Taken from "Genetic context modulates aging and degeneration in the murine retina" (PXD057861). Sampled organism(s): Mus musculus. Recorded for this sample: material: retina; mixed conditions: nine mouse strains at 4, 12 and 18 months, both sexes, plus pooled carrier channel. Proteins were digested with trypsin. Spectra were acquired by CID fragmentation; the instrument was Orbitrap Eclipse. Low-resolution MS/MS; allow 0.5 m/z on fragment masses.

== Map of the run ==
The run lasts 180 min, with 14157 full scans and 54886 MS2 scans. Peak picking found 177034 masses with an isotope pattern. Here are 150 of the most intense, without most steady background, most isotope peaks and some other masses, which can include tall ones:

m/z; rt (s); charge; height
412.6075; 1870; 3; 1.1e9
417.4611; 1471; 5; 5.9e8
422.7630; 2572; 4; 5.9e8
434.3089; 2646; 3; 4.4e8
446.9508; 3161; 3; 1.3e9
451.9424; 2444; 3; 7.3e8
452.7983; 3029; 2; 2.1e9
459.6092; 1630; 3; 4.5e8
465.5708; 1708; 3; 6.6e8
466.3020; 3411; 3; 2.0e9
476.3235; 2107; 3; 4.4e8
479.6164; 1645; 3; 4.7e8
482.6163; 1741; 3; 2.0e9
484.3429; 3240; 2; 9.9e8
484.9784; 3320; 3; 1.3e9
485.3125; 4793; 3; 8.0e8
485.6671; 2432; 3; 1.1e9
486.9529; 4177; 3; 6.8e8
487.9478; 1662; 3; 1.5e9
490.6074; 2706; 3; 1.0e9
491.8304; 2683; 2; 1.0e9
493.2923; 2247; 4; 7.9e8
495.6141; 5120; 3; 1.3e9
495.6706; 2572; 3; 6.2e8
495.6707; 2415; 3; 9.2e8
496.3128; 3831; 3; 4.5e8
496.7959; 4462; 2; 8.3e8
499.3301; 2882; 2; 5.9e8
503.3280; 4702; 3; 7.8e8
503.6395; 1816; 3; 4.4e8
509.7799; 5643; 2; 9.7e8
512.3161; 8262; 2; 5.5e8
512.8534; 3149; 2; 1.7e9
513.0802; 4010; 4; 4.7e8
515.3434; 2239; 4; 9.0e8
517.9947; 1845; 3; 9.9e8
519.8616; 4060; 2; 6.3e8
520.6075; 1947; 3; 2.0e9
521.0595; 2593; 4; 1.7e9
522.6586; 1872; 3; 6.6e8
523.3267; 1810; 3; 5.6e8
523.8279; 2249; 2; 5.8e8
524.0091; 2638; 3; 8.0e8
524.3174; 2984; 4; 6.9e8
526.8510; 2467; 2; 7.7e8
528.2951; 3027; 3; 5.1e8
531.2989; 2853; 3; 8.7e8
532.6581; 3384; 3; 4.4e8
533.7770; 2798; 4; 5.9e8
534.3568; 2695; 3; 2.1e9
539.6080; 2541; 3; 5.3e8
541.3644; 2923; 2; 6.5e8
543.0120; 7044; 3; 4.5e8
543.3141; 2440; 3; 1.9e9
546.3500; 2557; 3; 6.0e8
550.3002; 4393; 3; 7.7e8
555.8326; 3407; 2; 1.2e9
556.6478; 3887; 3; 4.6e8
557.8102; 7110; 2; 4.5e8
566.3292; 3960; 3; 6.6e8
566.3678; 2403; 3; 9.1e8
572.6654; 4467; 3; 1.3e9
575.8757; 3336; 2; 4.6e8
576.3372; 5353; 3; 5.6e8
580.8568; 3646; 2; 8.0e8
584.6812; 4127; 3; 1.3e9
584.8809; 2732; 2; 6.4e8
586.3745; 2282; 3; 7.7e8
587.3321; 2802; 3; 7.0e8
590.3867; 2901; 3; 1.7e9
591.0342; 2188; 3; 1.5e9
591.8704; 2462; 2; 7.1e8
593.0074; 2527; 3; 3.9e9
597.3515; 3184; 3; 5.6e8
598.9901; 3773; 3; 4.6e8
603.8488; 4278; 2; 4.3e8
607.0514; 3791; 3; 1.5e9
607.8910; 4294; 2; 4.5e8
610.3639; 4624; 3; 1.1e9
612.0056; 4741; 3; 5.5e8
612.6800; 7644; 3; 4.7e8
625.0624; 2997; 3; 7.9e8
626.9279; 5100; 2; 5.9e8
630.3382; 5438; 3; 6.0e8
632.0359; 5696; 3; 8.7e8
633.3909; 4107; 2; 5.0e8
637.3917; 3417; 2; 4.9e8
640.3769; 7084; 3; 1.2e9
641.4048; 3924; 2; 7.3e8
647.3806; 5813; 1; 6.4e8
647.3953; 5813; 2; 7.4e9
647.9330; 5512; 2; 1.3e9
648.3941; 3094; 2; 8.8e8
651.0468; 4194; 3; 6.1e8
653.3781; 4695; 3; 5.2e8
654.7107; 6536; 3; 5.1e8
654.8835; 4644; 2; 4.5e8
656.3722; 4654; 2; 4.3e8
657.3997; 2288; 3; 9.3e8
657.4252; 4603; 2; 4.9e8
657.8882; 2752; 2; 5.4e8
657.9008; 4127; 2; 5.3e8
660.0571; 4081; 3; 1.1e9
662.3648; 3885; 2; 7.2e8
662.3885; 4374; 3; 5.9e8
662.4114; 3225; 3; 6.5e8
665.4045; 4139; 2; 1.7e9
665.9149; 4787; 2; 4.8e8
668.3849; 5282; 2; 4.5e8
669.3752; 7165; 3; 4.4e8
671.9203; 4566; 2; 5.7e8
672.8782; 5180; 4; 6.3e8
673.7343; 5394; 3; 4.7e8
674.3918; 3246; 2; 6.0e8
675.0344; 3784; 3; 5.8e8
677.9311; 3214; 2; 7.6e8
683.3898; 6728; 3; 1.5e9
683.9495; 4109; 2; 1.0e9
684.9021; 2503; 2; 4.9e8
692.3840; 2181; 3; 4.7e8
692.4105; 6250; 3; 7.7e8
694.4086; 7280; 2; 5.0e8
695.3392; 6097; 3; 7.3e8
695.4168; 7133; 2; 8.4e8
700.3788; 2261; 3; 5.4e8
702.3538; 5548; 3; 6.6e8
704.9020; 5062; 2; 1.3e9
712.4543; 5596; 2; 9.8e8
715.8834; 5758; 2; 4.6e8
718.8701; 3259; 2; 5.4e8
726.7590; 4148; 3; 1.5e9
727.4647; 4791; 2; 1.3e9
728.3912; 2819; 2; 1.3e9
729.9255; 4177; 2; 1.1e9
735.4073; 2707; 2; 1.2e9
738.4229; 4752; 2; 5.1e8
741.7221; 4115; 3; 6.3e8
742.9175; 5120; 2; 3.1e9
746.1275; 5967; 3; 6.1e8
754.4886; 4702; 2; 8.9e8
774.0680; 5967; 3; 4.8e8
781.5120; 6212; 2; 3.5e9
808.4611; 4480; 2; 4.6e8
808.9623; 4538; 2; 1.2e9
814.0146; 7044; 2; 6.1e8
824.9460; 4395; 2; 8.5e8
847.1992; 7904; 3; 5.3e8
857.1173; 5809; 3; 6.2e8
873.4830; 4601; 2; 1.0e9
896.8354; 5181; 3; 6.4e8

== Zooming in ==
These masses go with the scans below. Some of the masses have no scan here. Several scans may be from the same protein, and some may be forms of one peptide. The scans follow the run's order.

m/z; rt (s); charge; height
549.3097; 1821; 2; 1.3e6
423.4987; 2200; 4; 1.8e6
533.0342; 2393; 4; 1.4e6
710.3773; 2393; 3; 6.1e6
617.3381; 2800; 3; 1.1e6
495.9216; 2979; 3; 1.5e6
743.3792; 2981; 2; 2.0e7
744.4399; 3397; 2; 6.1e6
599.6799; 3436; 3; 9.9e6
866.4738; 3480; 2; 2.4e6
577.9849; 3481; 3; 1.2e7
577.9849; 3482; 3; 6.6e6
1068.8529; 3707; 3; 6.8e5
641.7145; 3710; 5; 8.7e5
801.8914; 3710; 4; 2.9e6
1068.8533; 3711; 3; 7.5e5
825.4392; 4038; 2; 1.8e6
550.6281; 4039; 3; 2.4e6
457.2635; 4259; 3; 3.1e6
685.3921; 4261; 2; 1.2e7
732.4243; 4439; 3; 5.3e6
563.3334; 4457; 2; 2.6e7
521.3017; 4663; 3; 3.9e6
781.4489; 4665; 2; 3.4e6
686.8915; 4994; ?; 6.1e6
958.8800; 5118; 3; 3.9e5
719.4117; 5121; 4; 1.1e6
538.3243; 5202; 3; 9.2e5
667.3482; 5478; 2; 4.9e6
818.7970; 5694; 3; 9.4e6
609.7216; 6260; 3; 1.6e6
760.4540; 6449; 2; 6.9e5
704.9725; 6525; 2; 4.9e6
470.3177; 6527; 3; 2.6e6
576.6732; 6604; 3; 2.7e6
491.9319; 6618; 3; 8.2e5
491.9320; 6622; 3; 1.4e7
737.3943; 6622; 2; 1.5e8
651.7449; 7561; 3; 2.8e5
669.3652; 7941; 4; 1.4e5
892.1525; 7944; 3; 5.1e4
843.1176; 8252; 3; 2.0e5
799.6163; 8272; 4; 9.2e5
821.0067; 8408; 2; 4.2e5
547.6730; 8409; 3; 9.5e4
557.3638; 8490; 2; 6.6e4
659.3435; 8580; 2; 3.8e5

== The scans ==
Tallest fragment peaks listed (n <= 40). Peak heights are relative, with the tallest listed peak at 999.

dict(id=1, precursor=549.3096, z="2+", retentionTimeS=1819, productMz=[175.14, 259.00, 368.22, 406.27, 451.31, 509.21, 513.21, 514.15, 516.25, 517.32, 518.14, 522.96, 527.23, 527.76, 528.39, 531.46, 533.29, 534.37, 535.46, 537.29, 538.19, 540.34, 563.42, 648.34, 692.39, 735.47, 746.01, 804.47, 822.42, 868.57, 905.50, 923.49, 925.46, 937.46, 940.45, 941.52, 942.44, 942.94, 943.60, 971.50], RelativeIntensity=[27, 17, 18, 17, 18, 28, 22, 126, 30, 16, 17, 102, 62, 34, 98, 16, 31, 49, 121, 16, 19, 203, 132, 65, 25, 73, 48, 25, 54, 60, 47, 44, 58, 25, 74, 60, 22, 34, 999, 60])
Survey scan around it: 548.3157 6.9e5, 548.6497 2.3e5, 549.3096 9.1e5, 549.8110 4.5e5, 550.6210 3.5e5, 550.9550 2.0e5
Peak annotations: 175.14 = y1 | 563.42 = y5 | 692.39 = y6 | 406.27 = b1 | 535.46 = b2 | 648.34 = b3 | 735.47 = b4 | 822.42 = b5 | 923.49 = b6 | 804.47 = b5-H2O | 905.50 = b6-H2O | 540.34 = parent-H2O^2+
Rank 1: (+304.21)-TEISSTR [0.99]

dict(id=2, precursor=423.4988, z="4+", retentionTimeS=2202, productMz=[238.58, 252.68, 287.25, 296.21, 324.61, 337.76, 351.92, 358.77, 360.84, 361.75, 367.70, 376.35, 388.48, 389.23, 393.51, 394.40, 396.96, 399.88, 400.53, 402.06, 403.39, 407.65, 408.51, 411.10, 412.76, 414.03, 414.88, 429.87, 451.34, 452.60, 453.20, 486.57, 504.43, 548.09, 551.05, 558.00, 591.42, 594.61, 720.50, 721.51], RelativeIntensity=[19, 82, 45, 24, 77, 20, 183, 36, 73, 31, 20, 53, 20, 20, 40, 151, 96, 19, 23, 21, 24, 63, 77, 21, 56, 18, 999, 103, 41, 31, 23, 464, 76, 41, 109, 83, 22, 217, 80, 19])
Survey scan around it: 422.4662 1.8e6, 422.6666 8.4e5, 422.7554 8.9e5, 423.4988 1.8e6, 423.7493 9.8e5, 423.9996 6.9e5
Peak annotations: 451.34 = y1 | 394.40 = y4^2+ | 429.87 = y5^2+ | 486.57 = y6^2+ | 551.05 = y7^2+ | 594.61 = y8^2+ | 396.96 = y8^3+ | 376.35 = b1 | 504.43 = b2 | 252.68 = b2^2+ | 591.42 = b3 | 720.50 = b4 | 721.51 = b4 isotope
Rank 1: (+304.21)-AQSELAAHQK(+304.21) [0.99]

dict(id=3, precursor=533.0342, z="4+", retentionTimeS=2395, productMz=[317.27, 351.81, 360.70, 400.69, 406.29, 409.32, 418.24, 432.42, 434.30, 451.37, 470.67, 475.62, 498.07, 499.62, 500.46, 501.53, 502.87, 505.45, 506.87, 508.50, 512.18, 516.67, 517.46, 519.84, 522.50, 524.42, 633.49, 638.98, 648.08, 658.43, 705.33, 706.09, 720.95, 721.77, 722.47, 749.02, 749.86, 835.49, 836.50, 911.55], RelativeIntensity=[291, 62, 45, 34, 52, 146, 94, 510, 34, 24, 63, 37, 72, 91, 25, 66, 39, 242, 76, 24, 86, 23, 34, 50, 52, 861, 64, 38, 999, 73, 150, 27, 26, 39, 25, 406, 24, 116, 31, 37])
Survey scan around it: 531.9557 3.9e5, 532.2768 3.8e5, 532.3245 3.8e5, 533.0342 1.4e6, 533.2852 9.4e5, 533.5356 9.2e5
Peak annotations: 648.08 = y8^2+ | 432.42 = y8^3+ | 705.33 = y9^2+ | 749.02 = y10^2+ | 499.62 = y10^3+ | 406.29 = b1 | 505.45 = b2 | 633.49 = b3 | 317.27 = b3^2+ | 835.49 = b5 | 418.24 = b5^2+ | 836.50 = b5 isotope
Rank 1: (+304.21)-TVQSDPSC(+57.02)EDVK(+304.21)R [0.99]

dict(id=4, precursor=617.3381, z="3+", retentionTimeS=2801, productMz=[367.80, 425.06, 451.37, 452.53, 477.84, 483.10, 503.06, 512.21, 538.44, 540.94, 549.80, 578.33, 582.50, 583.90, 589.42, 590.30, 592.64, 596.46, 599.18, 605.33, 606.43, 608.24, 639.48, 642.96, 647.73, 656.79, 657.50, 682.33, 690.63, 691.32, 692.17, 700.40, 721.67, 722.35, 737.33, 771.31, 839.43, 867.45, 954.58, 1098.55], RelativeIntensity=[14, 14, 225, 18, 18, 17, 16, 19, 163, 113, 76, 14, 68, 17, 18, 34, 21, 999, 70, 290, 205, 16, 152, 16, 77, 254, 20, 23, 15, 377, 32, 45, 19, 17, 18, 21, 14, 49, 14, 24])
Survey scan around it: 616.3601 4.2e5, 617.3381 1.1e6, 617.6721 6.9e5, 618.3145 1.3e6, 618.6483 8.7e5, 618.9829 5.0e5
Peak annotations: 451.37 = y1 | 538.44 = y2 | 639.48 = y3 | 867.45 = b6 | 1098.55 = b9 | 549.80 = b9^2+ | 656.79 = b11^2+ | 700.40 = b12^2+ | 540.94 = b9-H2O^2+ | 691.32 = b12-H2O^2+ | 452.53 = y1 isotope
Rank 1: (+304.21)-SSSETASSGLTSK(+304.21) [0.90]

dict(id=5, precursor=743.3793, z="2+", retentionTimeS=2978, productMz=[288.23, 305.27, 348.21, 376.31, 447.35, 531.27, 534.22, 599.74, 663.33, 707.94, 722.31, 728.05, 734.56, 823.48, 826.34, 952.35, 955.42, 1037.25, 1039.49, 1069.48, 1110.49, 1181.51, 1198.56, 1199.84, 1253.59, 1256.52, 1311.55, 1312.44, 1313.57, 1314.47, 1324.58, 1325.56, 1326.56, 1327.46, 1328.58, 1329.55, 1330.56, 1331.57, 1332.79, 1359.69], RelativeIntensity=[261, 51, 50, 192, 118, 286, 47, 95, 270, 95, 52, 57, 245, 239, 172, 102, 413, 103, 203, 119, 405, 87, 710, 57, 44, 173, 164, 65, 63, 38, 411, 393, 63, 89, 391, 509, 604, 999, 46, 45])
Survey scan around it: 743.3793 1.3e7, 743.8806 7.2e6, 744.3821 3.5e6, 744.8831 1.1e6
Peak annotations: 288.23 = y2 | 531.27 = y4 | 823.48 = y6 | 952.35 = y7 | 1039.49 = y8 | 1110.49 = y9 | 376.31 = b1 | 447.35 = b2 | 534.22 = b3 | 663.33 = b4 | 826.34 = b5 | 955.42 = b6 | 1069.48 = b7 | 1198.56 = b8 | 1311.55 = b9 | 1181.51 = b8-NH3 | 348.21 = a1 | 734.56 = parent-H2O^2+ | 1312.44 = b9 isotope
Rank 1: (+304.21)-AASEYENEIR [0.99]

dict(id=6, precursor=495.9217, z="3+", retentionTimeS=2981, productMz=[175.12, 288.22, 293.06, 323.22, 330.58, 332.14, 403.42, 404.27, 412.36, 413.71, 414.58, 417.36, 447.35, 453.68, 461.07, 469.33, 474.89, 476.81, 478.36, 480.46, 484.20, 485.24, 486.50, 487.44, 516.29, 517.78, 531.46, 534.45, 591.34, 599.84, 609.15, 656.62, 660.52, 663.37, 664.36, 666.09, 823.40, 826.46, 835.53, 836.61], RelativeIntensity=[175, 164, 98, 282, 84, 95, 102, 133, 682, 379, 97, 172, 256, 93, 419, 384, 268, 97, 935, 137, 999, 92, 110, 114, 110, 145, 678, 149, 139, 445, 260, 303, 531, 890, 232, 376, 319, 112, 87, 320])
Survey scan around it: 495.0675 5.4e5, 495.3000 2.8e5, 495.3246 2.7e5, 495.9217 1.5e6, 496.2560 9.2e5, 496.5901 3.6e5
The same neutral mass as scan 5, in a different charge state and at about the same time. Shared peaks include that scan's b2, b3, b4, b5, y2, y4 and y6.
Peak annotations: 175.12 = y1 | 288.22 = y2 | 417.36 = y3 | 531.46 = y4 | 660.52 = y5 | 330.58 = y5^2+ | 823.40 = y6 | 412.36 = y6^2+ | 476.81 = y7^2+ | 447.35 = b2 | 534.45 = b3 | 663.37 = b4 | 826.46 = b5 | 413.71 = b5^2+ | 478.36 = b6^2+ | 599.84 = b8^2+ | 656.62 = b9^2+ | 403.42 = y6-H2O^2+ | 516.29 = b3-H2O | 469.33 = b6-H2O^2+ | 664.36 = b4 isotope
Rank 1: (+304.21)-AASEYENEIR [0.99]

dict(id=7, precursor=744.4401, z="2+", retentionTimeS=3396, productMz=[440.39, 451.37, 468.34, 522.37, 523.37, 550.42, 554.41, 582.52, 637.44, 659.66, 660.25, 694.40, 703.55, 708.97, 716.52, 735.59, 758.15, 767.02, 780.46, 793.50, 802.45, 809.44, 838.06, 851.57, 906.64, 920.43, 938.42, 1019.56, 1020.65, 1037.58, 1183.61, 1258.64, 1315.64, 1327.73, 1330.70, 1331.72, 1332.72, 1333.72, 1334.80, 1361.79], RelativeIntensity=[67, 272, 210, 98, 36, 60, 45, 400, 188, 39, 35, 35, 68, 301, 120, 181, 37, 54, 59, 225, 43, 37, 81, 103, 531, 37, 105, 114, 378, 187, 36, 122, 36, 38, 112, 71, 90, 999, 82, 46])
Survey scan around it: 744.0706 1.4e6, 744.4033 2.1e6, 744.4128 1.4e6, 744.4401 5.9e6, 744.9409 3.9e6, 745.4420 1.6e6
Peak annotations: 451.37 = y1 | 550.42 = y2 | 637.44 = y3 | 809.44 = y5 | 906.64 = y6 | 1020.65 = y7 | 468.34 = b1 | 582.52 = b2 | 780.46 = b4 | 851.57 = b5 | 938.42 = b6 | 1037.58 = b7 | 920.43 = b6-H2O | 1019.56 = b7-H2O | 440.39 = a1 | 554.41 = a2 | 735.59 = parent-H2O^2+
Rank 1: (+304.21)-YNPTASVK(+304.21) [0.99]

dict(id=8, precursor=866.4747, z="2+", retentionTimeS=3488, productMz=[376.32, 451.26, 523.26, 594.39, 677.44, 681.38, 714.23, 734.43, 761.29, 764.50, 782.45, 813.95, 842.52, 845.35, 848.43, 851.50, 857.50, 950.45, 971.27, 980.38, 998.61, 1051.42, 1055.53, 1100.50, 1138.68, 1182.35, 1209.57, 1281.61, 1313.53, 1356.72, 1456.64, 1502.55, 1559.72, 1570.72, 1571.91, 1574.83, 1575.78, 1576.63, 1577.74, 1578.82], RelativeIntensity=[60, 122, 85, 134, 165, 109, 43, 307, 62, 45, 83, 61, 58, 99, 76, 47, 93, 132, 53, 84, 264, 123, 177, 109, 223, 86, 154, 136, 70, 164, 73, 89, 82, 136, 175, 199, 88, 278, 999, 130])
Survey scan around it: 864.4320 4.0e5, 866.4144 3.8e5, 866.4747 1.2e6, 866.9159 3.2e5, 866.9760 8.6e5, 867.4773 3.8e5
Peak annotations: 451.26 = y1 | 677.44 = y3 | 734.43 = y4 | 950.45 = y6 | 1051.42 = y7 | 1138.68 = y8 | 1209.57 = y9 | 1356.72 = y10 | 376.32 = b1 | 523.26 = b2 | 594.39 = b3 | 681.38 = b4 | 782.45 = b5 | 998.61 = b7 | 1055.53 = b8 | 1281.61 = b10 | 764.50 = b5-H2O | 851.50 = b6-H2O | 857.50 = parent-H2O^2+
Rank 1: (+304.21)-AFASTSEGPEK(+304.21) [0.99]

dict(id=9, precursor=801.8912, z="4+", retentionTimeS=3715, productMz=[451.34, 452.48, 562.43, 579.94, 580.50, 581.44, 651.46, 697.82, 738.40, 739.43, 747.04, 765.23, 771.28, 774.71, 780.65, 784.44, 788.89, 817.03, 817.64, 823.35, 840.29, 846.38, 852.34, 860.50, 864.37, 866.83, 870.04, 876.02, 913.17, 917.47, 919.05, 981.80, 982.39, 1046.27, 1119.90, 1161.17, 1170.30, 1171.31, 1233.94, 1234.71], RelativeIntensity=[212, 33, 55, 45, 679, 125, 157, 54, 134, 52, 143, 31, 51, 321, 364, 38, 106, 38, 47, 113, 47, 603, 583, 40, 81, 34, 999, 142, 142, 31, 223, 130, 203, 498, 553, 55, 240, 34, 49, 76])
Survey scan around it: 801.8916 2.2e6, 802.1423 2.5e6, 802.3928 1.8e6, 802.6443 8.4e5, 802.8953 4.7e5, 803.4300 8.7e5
Peak annotations: 451.34 = y1 | 580.50 = y2 | 651.46 = y3 | 738.40 = y4 | 876.02 = y12^2+ | 917.47 = b14^2+ | 982.39 = b15^2+ | 1046.27 = b16^2+ | 1119.90 = b17^2+ | 1170.30 = b18^2+ | 562.43 = y2-H2O | 1161.17 = b18-H2O^2+ | 452.48 = y1 isotope | 581.44 = y2 isotope | 739.43 = y4 isotope
Rank 1: (+304.21)-SQSEEQSEASSEHLEQFTQSAEK(+304.21) [0.99]

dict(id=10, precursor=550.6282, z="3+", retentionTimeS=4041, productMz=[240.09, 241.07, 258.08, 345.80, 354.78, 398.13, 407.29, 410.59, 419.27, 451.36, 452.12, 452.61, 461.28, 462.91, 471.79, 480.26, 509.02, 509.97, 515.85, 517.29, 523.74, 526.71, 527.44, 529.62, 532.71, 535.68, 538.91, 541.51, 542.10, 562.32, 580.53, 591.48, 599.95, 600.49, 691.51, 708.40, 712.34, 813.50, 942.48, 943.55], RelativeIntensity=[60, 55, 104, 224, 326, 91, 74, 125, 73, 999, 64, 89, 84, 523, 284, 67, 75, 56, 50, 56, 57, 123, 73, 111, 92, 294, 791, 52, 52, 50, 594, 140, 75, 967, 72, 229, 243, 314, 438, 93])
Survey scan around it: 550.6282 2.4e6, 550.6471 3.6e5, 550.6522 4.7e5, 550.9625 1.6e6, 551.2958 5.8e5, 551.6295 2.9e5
Peak annotations: 451.36 = y1 | 580.53 = y2 | 708.40 = y3 | 354.78 = y3^2+ | 419.27 = y4^2+ | 599.95 = y7^2+ | 712.34 = b3 | 813.50 = b4 | 407.29 = b4^2+ | 942.48 = b5 | 471.79 = b5^2+ | 562.32 = y2-H2O | 691.51 = y3-NH3 | 462.91 = b5-H2O^2+ | 535.68 = y6^2+ or b6^2+ | 591.48 = b7-H2O^2+ or y7-NH3^2+ | 943.55 = b5 isotope
Rank 1: (+304.21)-FEMTEQEK(+304.21) [0.99]

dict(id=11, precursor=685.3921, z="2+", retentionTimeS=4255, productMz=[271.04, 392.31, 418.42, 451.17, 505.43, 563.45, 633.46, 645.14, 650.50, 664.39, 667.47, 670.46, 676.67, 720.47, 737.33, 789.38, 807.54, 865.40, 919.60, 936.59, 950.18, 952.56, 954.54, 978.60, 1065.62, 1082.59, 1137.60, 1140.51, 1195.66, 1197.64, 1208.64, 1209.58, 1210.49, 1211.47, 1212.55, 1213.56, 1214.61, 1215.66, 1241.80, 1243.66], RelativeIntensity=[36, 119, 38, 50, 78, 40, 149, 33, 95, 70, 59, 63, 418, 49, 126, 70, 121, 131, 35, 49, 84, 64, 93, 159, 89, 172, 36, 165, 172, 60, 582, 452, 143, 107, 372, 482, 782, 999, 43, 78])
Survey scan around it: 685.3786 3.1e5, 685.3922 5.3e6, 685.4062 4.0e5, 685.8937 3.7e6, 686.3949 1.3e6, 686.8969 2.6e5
Peak annotations: 563.45 = y4 | 650.50 = y5 | 737.33 = y6 | 865.40 = y7 | 978.60 = y8 | 392.31 = b1 | 505.43 = b2 | 633.46 = b3 | 807.54 = b5 | 954.54 = b6 | 1082.59 = b7 | 1195.66 = b8 | 789.38 = b5-H2O | 936.59 = b6-H2O | 1065.62 = b7-NH3 | 676.67 = parent-H2O^2+
Rank 1: (+304.21)-SLQSSFQLR [0.99]

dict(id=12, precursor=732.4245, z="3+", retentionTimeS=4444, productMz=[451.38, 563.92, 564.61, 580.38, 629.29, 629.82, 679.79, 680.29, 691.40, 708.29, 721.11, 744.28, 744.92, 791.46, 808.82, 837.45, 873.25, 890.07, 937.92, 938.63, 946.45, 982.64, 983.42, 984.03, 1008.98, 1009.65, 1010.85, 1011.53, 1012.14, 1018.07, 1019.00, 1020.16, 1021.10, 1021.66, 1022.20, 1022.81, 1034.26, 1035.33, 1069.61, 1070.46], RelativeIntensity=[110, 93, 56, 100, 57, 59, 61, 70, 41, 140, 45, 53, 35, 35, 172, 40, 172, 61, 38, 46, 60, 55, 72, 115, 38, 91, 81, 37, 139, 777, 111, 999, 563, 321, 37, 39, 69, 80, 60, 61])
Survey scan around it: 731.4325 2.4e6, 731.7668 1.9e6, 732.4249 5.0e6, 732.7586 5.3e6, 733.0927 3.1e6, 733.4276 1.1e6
Compared with scan 10, the neutral mass is about 545.39 Da heavier. Recurring here: that scan's y1, y2 and y3.
Peak annotations: 451.38 = y1 | 580.38 = y2 | 708.29 = y3 | 837.45 = y4 | 938.63 = y5 | 1069.61 = y6 | 563.92 = b4^2+ | 808.82 = b8^2+ | 873.25 = b9^2+ | 691.40 = y3-NH3
Rank 1: (+304.21)-LK(+304.21)FEMTEQEK(+304.21) [0.99]

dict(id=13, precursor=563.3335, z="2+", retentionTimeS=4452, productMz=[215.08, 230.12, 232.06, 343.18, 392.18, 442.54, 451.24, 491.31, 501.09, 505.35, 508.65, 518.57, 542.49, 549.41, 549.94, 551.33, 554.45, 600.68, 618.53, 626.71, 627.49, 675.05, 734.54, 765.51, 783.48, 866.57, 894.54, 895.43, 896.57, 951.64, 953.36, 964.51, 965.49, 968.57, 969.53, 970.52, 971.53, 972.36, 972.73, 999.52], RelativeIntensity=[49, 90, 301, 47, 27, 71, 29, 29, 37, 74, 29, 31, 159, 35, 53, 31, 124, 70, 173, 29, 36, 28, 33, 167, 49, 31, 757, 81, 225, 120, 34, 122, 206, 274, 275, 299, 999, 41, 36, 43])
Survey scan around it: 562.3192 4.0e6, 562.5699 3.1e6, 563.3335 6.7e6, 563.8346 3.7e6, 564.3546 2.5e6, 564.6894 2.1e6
Peak annotations: 232.06 = y2 | 734.54 = y6 | 392.18 = b1 | 505.35 = b2 | 618.53 = b3 | 765.51 = b4 | 894.54 = b5 | 951.64 = b6 | 215.08 = y2-NH3 | 343.18 = y3-H2O | 491.31 = y4-NH3 | 866.57 = a5 | 554.45 = parent-H2O^2+ | 895.43 = b5 isotope
Rank 1: (+304.21)-SLLFEGR [0.99]

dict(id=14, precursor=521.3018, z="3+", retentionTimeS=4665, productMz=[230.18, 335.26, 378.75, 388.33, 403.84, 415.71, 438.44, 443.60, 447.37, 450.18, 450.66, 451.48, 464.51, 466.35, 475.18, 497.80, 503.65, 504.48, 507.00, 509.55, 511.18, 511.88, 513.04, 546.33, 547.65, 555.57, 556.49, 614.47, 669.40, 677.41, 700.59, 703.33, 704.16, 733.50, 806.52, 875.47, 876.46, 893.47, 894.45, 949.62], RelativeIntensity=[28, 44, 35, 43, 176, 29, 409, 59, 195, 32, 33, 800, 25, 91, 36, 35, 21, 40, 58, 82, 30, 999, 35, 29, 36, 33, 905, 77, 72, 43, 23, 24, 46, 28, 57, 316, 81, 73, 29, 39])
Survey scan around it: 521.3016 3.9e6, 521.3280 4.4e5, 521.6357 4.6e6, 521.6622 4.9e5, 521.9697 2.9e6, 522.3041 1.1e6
Peak annotations: 451.48 = y1 | 669.40 = y3 | 335.26 = y3^2+ | 378.75 = y4^2+ | 475.18 = b2 | 546.33 = b3 | 677.41 = b4 | 806.52 = b5 | 403.84 = b5^2+ | 893.47 = b6 | 556.49 = b8^2+ | 875.47 = b6-H2O | 438.44 = b6-H2O^2+ | 511.88 = b7-H2O^2+ | 447.37 = b6^2+ or a2 | 876.46 = b6-H2O isotope | 894.45 = b6 isotope
Rank 1: (+304.21)-AVAMESFAK(+304.21) [0.99]

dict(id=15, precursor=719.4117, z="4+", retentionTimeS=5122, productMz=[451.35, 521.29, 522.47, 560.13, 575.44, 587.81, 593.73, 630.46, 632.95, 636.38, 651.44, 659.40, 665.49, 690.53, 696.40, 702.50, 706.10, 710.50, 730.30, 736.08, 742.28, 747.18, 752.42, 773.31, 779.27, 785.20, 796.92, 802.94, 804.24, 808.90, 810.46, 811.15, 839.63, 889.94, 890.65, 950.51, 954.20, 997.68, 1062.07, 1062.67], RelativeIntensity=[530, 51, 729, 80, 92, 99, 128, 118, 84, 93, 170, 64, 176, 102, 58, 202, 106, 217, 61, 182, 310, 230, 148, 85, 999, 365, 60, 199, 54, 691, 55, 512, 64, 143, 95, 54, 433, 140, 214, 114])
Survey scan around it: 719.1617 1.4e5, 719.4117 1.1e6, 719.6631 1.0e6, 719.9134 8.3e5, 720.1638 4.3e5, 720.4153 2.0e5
Peak annotations: 451.35 = y1 | 522.47 = y2 | 651.44 = y3 | 752.42 = y4 | 575.44 = b5^2+ | 632.95 = b6^2+ | 690.53 = b7^2+ | 747.18 = b8^2+ | 811.15 = b9^2+ | 839.63 = b10^2+ | 889.94 = b11^2+ | 954.20 = b12^2+ | 997.68 = b13^2+ | 1062.07 = b14^2+ | 950.51 = y6-H2O | 796.92 = y12-H2O^2+
Rank 1: (+304.21)-VSLLK(+304.21)DDLQGTQSETEAK(+304.21) [0.99]

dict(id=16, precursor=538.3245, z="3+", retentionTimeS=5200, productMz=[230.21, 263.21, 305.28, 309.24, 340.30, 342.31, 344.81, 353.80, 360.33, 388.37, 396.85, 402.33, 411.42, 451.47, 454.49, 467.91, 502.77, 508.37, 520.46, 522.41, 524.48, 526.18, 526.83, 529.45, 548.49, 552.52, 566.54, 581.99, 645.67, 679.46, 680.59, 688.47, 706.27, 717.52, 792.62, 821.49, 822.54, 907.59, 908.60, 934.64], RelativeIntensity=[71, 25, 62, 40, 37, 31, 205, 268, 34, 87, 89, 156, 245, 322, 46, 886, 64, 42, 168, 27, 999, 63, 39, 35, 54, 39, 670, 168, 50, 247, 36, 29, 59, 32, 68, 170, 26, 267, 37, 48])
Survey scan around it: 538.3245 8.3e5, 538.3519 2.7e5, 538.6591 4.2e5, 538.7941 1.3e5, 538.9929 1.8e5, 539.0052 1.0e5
Peak annotations: 451.47 = y1 | 552.52 = y2 | 305.28 = y3^2+ | 353.80 = y4^2+ | 821.49 = y5 | 411.42 = y5^2+ | 645.67 = b3 | 792.62 = b4 | 396.85 = b4^2+ | 907.59 = b5 | 454.49 = b5^2+ | 581.99 = b8^2+ | 688.47 = y4-H2O | 344.81 = y4-H2O^2+ | 402.33 = y5-H2O^2+ | 522.41 = b7-H2O^2+ | 822.54 = y5 isotope | 908.60 = b5 isotope
Rank 1: (+304.21)-VLQFDPGTK(+304.21) [0.95]

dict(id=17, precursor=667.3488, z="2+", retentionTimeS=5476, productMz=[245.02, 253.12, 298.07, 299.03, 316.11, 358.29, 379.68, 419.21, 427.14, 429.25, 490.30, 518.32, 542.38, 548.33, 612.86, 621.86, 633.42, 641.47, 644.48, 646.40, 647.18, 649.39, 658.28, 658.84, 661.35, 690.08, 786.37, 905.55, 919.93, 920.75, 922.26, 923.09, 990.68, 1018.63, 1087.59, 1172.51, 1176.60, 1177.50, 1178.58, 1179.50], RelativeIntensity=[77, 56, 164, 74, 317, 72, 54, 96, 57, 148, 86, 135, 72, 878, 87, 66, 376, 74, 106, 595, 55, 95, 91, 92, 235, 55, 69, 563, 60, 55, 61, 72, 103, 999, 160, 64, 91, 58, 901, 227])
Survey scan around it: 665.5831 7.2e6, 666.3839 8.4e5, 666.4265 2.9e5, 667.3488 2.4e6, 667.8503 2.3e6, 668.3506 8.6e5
Peak annotations: 316.11 = y2 | 429.25 = y3 | 786.37 = y6 | 419.21 = b1 | 548.33 = b2 | 661.35 = b3 | 905.55 = b5 | 1018.63 = b6 | 1178.58 = b7 | 298.07 = y2-H2O | 644.48 = b3-NH3 | 633.42 = a3 | 990.68 = a6 | 658.28 = parent-H2O^2+ | 1179.50 = b7 isotope
Rank 1: (+304.21)-NEIPFLC(+57.02)H [0.99]

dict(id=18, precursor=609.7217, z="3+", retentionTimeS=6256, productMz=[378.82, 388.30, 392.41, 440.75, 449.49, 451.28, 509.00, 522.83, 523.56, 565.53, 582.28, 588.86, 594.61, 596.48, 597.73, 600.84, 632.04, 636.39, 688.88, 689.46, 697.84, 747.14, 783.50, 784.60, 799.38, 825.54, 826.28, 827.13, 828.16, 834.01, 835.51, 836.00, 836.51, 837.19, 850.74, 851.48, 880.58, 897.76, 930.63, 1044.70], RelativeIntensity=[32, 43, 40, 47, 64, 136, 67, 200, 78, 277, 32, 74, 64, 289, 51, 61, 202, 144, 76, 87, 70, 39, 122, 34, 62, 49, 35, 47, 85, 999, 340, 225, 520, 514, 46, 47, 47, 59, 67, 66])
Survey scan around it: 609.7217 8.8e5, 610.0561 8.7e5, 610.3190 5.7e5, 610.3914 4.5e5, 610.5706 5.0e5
Peak annotations: 451.28 = y1 | 565.53 = y2 | 636.39 = y3 | 783.50 = y4 | 930.63 = y5 | 897.76 = b5 | 449.49 = b5^2+ | 1044.70 = b6 | 596.48 = b7^2+ | 632.04 = b8^2+ | 688.88 = b9^2+ | 880.58 = b5-NH3
Rank 1: (+304.21)-RIPILFFANK(+304.21) [0.99]

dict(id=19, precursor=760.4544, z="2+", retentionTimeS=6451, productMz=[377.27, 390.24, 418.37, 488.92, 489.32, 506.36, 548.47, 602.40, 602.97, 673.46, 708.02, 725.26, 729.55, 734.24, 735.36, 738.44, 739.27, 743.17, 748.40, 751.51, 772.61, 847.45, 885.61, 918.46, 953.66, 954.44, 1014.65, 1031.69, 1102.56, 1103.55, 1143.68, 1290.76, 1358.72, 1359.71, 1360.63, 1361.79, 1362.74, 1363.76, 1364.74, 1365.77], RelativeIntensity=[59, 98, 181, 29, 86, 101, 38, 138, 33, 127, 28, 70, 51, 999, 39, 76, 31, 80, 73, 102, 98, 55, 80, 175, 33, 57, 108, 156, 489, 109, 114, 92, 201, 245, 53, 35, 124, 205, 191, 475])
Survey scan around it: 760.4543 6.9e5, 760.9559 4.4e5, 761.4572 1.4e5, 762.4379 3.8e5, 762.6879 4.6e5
Peak annotations: 377.27 = y3 | 506.36 = y4 | 748.40 = y6 | 847.45 = y7 | 918.46 = y8 | 1031.69 = y9 | 1102.56 = y10 | 418.37 = b1 | 489.32 = b2 | 602.40 = b3 | 673.46 = b4 | 772.61 = b5 | 885.61 = b6 | 1014.65 = b7 | 1143.68 = b8 | 390.24 = a1 | 751.51 = parent-H2O^2+ | 1103.55 = y10 isotope
Rank 1: (+304.21)-IAIAVLEETTR [0.99]

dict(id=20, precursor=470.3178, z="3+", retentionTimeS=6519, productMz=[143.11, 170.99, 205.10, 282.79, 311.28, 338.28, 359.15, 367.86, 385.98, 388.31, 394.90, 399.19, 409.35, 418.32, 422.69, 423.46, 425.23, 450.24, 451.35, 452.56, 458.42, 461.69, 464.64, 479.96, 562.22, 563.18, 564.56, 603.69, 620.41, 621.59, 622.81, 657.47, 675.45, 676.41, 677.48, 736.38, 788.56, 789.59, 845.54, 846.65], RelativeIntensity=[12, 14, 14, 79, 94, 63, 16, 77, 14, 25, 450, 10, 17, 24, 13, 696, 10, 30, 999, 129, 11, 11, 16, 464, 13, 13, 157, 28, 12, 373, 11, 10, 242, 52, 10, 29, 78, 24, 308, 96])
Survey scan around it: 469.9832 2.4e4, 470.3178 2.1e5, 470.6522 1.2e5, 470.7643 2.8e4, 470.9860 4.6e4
Peak annotations: 451.35 = y1 | 564.56 = y2 | 282.79 = y2^2+ | 621.59 = y3 | 311.28 = y3^2+ | 367.86 = y4^2+ | 418.32 = b1 | 675.45 = b4 | 338.28 = b4^2+ | 788.56 = b5 | 394.90 = b5^2+ | 845.54 = b6 | 423.46 = b6^2+ | 479.96 = b7^2+ | 676.41 = b4 isotope | 789.59 = b5 isotope | 846.65 = b6 isotope
Rank 1: (+304.21)-LSGLLGLK(+304.21) [0.99]

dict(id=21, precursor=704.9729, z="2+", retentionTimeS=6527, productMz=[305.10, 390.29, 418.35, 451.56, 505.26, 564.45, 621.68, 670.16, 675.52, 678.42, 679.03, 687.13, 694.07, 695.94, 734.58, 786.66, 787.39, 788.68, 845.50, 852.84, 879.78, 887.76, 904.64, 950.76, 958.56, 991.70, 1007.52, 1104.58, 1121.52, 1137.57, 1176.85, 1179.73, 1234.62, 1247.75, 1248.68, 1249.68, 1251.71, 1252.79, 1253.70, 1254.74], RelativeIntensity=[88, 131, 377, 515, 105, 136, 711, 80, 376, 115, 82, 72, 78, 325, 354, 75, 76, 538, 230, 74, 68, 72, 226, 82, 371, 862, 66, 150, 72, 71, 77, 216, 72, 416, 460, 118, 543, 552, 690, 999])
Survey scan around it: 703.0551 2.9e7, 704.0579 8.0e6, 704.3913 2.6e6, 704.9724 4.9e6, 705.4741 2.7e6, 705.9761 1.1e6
The same neutral mass as scan 20, at another charge and at about the same time. Recurring here: that scan's b1, b4, b5, b6, y1, y2 and y3.
Peak annotations: 451.56 = y1 | 564.45 = y2 | 621.68 = y3 | 734.58 = y4 | 904.64 = y6 | 991.70 = y7 | 418.35 = b1 | 505.26 = b2 | 675.52 = b4 | 788.68 = b5 | 845.50 = b6 | 958.56 = b7 | 887.76 = y6-NH3 | 390.29 = a1 | 695.94 = parent-H2O^2+
Rank 1: (+304.21)-LSGLLGLK(+304.21) [0.99]

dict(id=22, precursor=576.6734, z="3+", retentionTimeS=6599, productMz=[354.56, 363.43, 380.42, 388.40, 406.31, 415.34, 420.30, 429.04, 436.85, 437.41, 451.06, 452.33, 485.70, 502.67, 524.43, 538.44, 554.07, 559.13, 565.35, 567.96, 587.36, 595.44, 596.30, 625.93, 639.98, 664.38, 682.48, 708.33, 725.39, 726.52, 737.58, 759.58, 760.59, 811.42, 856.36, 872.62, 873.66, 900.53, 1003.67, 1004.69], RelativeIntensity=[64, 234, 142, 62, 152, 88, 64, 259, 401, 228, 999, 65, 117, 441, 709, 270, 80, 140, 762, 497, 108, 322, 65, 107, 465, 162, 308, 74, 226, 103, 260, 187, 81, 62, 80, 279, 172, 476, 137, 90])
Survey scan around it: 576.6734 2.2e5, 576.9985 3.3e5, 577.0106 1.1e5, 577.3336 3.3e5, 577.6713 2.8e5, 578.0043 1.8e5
Peak annotations: 565.35 = y2 | 725.39 = y3 | 363.43 = y3^2+ | 856.36 = y4 | 429.04 = y4^2+ | 485.70 = y5^2+ | 759.58 = b4 | 380.42 = b4^2+ | 872.62 = b5 | 436.85 = b5^2+ | 1003.67 = b6 | 502.67 = b6^2+ | 708.33 = y3-NH3 | 726.52 = y3 isotope | 760.59 = b4 isotope | 873.66 = b5 isotope | 1004.69 = b6 isotope
Rank 1: (+304.21)-LEVLLMC(+57.02)NK(+304.21) [0.99]

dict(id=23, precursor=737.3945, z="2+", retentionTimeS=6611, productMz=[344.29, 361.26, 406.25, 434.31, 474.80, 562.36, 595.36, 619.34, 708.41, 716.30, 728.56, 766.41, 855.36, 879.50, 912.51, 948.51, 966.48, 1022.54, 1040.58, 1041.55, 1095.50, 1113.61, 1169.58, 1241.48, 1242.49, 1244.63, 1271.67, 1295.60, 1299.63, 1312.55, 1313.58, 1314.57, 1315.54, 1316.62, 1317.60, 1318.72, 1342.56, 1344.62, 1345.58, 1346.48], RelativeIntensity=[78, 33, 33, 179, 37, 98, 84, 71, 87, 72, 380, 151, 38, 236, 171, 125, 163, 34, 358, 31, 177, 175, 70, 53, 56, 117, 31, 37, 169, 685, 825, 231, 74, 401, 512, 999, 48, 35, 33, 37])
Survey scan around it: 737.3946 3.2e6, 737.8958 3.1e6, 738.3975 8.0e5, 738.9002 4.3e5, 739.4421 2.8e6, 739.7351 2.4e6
Peak annotations: 361.26 = y2 | 595.36 = y4 | 708.41 = y5 | 855.36 = y6 | 912.51 = y7 | 1040.58 = y8 | 434.31 = b1 | 562.36 = b2 | 619.34 = b3 | 766.41 = b4 | 879.50 = b5 | 966.48 = b6 | 1113.61 = b7 | 1299.63 = b8 | 344.29 = y2-NH3 | 1022.54 = y8-H2O | 948.51 = b6-H2O | 1095.50 = b7-H2O | 406.25 = a1 | 1271.67 = a8 | 728.56 = parent-H2O^2+ | 1041.55 = y8 isotope
Rank 1: (+304.21)-EQGFLSFWR [0.99]

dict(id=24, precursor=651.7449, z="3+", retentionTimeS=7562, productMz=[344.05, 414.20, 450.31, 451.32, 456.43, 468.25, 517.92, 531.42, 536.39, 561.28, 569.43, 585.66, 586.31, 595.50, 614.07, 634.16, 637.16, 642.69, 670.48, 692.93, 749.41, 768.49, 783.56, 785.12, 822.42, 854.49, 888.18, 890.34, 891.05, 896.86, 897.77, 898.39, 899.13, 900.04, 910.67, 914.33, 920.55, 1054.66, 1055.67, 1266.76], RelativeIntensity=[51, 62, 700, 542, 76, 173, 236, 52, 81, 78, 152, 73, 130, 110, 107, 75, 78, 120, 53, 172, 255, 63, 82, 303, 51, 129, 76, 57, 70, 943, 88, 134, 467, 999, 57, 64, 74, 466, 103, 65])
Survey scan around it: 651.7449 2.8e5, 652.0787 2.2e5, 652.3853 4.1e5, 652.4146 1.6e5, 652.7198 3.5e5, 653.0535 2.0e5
Peak annotations: 456.43 = y4 | 569.43 = y5 | 783.56 = y7 | 854.49 = y8 | 1054.66 = y10 | 1266.76 = y12 | 634.16 = y12^2+ | 768.49 = y14^2+ | 531.42 = b2 | 450.31 = b5^2+ | 586.31 = b8^2+ | 692.93 = b10^2+ | 749.41 = b11^2+ | 785.12 = b12^2+ | 890.34 = b14^2+ | 670.48 = b3-NH3 | 1055.67 = y10 isotope
Rank 1: (+304.21)-LLRPDSLATLLAPLR [0.99]

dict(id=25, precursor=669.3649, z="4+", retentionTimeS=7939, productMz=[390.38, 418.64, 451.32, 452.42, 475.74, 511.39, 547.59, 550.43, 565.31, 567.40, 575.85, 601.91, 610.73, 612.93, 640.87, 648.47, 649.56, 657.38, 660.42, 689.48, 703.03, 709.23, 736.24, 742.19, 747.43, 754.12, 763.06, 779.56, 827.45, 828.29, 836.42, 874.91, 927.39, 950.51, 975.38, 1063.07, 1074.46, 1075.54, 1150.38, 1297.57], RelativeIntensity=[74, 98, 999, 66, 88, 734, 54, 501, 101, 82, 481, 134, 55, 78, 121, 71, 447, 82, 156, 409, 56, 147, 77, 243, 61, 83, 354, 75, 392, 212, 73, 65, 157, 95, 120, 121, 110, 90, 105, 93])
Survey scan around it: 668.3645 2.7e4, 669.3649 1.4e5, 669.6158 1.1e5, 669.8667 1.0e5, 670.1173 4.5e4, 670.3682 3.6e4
Peak annotations: 451.32 = y1 | 550.43 = y2 | 689.48 = y9^2+ | 763.06 = y10^2+ | 827.45 = y11^2+ | 565.31 = b2 | 779.56 = b4 | 836.42 = b5 | 950.51 = b6 | 475.74 = b6^2+ | 511.39 = b7^2+ | 1150.38 = b8 | 575.85 = b8^2+ | 1297.57 = b9 | 649.56 = b9^2+ | 747.43 = b11^2+ | 1063.07 = b16^2+ | 754.12 = y10-H2O^2+ | 648.47 = b3-H2O | 874.91 = b13-H2O^2+ | 452.42 = y1 isotope
Rank 1: (+304.21)-IFTLGNAEFPVSWDNEVK(+304.21) [0.99]

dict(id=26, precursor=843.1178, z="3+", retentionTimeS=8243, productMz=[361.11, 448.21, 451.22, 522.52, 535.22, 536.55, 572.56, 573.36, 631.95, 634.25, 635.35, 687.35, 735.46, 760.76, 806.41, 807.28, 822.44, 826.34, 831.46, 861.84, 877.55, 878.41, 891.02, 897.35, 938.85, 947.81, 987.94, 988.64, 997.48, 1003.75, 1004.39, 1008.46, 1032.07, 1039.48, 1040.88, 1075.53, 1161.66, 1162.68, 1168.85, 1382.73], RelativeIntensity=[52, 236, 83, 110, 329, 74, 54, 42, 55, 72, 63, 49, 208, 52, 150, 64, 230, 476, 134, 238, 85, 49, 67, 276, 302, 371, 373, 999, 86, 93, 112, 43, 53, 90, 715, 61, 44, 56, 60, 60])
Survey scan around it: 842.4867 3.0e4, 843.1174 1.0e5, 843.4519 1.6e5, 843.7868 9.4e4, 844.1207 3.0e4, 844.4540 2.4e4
Peak annotations: 361.11 = y3 | 448.21 = y4 | 535.22 = y5 | 634.25 = y6 | 735.46 = y7 | 806.41 = y8 | 877.55 = y9 | 1008.46 = y10 | 1003.75 = b7 | 1161.66 = b9 | 760.76 = b12^2+ | 826.34 = b13^2+ | 861.84 = b14^2+ | 897.35 = b15^2+ | 947.81 = b16^2+ | 997.48 = b17^2+ | 1040.88 = b18^2+ | 687.35 = b11-H2O^2+ | 938.85 = b16-H2O^2+ | 987.94 = b17-H2O^2+ | 807.28 = y8 isotope | 878.41 = y9 isotope
Rank 1: (+304.21)-GLVSTLQSATEQMAATVSSSVR [0.90]

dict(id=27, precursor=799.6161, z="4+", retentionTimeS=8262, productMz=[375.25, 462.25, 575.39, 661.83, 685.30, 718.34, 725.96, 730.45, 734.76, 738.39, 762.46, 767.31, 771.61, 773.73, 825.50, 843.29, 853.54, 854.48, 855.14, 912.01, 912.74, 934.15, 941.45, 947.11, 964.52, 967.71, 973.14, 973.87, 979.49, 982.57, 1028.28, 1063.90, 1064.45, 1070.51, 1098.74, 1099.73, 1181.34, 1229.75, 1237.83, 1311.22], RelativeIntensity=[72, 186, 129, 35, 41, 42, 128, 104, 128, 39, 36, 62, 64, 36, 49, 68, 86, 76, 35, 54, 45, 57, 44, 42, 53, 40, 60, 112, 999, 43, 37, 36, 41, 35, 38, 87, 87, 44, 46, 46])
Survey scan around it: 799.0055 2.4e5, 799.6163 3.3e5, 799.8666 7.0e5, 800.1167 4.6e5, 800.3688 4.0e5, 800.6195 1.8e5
Peak annotations: 375.25 = y3 | 462.25 = y4 | 575.39 = y5 | 738.39 = y6 | 853.54 = y7 | 982.57 = y8 | 979.49 = y25^3+ | 685.30 = b6 | 1063.90 = b18^2+ | 1229.75 = b21^2+ | 1311.22 = b22^2+ | 964.52 = y8-H2O
Rank 1: (+42.01)-AFPVDLLDNC(+57.02)THEELENSSEDYLSSLR [0.90]

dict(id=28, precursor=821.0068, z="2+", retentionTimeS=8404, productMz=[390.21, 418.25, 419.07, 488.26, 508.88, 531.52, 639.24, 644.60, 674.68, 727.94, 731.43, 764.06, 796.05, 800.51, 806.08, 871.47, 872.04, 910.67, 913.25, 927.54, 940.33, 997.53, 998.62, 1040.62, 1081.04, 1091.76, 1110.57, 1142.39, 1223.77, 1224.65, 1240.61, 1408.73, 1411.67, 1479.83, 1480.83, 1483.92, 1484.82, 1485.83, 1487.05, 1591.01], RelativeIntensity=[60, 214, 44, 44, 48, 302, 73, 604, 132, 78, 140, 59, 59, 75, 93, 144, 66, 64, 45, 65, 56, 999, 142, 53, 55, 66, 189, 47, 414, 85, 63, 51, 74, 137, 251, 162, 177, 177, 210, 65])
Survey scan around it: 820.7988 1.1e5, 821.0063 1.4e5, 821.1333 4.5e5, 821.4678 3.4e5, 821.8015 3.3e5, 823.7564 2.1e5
Peak annotations: 488.26 = y4 | 997.53 = y8 | 1110.57 = y9 | 1223.77 = y10 | 418.25 = b1 | 531.52 = b2 | 644.60 = b3 | 927.54 = b5 | 1040.62 = b6 | 1240.61 = b8 | 390.21 = a1 | 419.07 = b1 isotope | 998.62 = y8 isotope | 1224.65 = y10 isotope
Rank 1: (+304.21)-ILIPWLLSPER [0.99]

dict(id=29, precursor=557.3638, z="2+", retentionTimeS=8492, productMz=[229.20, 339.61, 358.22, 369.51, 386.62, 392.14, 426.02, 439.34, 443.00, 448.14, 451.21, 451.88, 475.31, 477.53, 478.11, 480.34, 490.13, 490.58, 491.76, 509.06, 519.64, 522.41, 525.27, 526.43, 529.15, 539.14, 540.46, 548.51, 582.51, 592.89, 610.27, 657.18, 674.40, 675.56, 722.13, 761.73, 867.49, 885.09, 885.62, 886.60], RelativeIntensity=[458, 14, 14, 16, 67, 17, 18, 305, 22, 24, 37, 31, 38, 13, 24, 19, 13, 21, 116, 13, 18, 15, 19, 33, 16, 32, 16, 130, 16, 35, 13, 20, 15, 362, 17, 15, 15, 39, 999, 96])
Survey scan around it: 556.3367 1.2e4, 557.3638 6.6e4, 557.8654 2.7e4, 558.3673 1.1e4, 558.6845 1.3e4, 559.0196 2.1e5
Peak annotations: none made
Rank 1: unassigned

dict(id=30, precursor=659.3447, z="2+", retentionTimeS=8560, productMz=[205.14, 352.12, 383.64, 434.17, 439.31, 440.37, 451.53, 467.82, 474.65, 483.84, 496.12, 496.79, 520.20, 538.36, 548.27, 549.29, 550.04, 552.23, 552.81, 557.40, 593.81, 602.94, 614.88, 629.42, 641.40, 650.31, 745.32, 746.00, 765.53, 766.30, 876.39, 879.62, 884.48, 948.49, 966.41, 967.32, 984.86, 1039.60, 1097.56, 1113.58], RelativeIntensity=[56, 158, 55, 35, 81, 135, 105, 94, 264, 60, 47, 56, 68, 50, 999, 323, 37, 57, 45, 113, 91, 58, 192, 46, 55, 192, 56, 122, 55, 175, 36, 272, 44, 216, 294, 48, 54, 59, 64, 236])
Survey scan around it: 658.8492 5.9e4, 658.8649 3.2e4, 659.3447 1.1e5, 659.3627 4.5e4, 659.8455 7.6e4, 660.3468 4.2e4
Against scan 23, the neutral mass is about 156.10 Da lighter. The peaks in common include scan 23's b1, b4, b5, b6 and b7. Shifted by that mass: scan 23's y2 to 205.14 (y1 here), y4 to 439.31 (y3 here), y5 to 552.23 (y4 here), y8 to 884.48 (y7 here).
Peak annotations: 205.14 = y1 | 352.12 = y2 | 439.31 = y3 | 552.23 = y4 | 884.48 = y7 | 434.17 = b1 | 766.30 = b4 | 879.62 = b5 | 966.41 = b6 | 1113.58 = b7 | 948.49 = b6-H2O | 650.31 = parent-H2O^2+ | 967.32 = b6 isotope
Rank 1: (+304.21)-EQGFLSFW [0.99]

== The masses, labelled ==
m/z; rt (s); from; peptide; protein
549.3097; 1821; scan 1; (+304.21)-TEISSTR; Slmap
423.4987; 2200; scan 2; (+304.21)-AQSELAAHQK(+304.21); Psma1
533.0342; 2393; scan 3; (+304.21)-TVQSDPSC(+57.02)EDVK(+304.21)R; Arl6
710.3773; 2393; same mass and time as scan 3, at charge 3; (+304.21)-TVQSDPSC(+57.02)EDVK(+304.21)R; Arl6
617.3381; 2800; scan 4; (+304.21)-SSSETASSGLTSK(+304.21); Cdkn2aip
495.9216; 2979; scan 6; (+304.21)-AASEYENEIR; Slmap
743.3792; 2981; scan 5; (+304.21)-AASEYENEIR; Slmap
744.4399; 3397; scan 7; (+304.21)-YNPTASVK(+304.21); Hk1
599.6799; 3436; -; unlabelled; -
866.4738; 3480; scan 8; (+304.21)-AFASTSEGPEK(+304.21); Fam169a
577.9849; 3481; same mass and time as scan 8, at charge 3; (+304.21)-AFASTSEGPEK(+304.21); Fam169a
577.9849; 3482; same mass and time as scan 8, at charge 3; (+304.21)-AFASTSEGPEK(+304.21); Fam169a
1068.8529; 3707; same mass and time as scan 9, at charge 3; (+304.21)-SQSEEQSEASSEHLEQFTQSAEK(+304.21); Fam169a
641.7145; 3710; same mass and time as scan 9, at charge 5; (+304.21)-SQSEEQSEASSEHLEQFTQSAEK(+304.21); Fam169a
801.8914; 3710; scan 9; (+304.21)-SQSEEQSEASSEHLEQFTQSAEK(+304.21); Fam169a
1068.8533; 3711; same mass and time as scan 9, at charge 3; (+304.21)-SQSEEQSEASSEHLEQFTQSAEK(+304.21); Fam169a
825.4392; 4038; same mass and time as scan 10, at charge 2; (+304.21)-FEMTEQEK(+304.21); Slmap
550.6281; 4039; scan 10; (+304.21)-FEMTEQEK(+304.21); Slmap
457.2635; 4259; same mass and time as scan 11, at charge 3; (+304.21)-SLQSSFQLR; Slmap
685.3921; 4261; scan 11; (+304.21)-SLQSSFQLR; Slmap
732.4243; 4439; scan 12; (+304.21)-LK(+304.21)FEMTEQEK(+304.21); Slmap
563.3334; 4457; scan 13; (+304.21)-SLLFEGR; Hk1
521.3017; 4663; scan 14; (+304.21)-AVAMESFAK(+304.21); Cct2
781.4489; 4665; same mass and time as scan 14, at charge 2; (+304.21)-AVAMESFAK(+304.21); Cct2
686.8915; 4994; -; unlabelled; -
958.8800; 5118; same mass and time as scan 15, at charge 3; (+304.21)-VSLLK(+304.21)DDLQGTQSETEAK(+304.21); Slmap
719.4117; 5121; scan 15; (+304.21)-VSLLK(+304.21)DDLQGTQSETEAK(+304.21); Slmap
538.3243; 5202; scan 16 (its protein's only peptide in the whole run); (+304.21)-VLQFDPGTK(+304.21); Grin1 (rests on one peptide)
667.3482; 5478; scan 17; (+304.21)-NEIPFLC(+57.02)H; Fam169a
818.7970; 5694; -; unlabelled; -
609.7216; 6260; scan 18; (+304.21)-RIPILFFANK(+304.21); Arl6 (or a close relative)
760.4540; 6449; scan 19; (+304.21)-IAIAVLEETTR; Ranbp2
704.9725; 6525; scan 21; (+304.21)-LSGLLGLK(+304.21); Arl6 (or a close relative)
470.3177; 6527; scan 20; (+304.21)-LSGLLGLK(+304.21); Arl6 (or a close relative)
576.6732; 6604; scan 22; (+304.21)-LEVLLMC(+57.02)NK(+304.21); Rpl32
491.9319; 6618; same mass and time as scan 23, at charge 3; (+304.21)-EQGFLSFWR; Slc25a4
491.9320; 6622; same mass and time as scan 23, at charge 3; (+304.21)-EQGFLSFWR; Slc25a4
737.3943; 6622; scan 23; (+304.21)-EQGFLSFWR; Slc25a4
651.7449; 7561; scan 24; (+304.21)-LLRPDSLATLLAPLR; Lactbl1
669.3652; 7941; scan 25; (+304.21)-IFTLGNAEFPVSWDNEVK(+304.21); Setd3
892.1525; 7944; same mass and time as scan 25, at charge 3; (+304.21)-IFTLGNAEFPVSWDNEVK(+304.21); Setd3
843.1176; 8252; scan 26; (+304.21)-GLVSTLQSATEQMAATVSSSVR; Edc4
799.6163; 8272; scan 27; (+42.01)-AFPVDLLDNC(+57.02)THEELENSSEDYLSSLR; Fam169a
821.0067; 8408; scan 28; (+304.21)-ILIPWLLSPER; Atl1
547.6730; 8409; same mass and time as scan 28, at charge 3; (+304.21)-ILIPWLLSPER; Atl1
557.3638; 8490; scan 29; unlabelled; -
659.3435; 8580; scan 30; (+304.21)-EQGFLSFW; Slc25a4

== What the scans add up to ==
- Scans 1, 5, 6, 10, 11, 12 and 15: 6 peptides of Sarcolemmal membrane-associated protein (Slmap, Q3URD3). These scans cover residues 496-513, 585-591, 639-657 and 783-792 of its 845 residues.
- Scans 3, 18, 20 and 21: 3 peptides of Isoform 2 of ADP-ribosylation factor-like protein 6 (Arl6, O88848-2). These scans cover residues 7-14, 122-131 and 181-193 of its 193 residues. 2 of the peptides could also come from a close relative.
- Scans 7 and 13: 2 peptides of Hexokinase-1 (Hk1, P17710). These scans cover residues 111-118 and 373-379 of its 974 residues.
- Scans 8, 9, 17 and 27: 4 peptides of Soluble lamin-associated protein of 75 kDa (Fam169a, Q5XG69). These scans cover residues 2-28, 132-139, 309-319 and 604-626 of its 665 residues.
- Scans 23 and 30: 2 peptides of ADP/ATP translocase 1 (Slc25a4, P48962). These scans cover residues 64-72 of its 298 residues.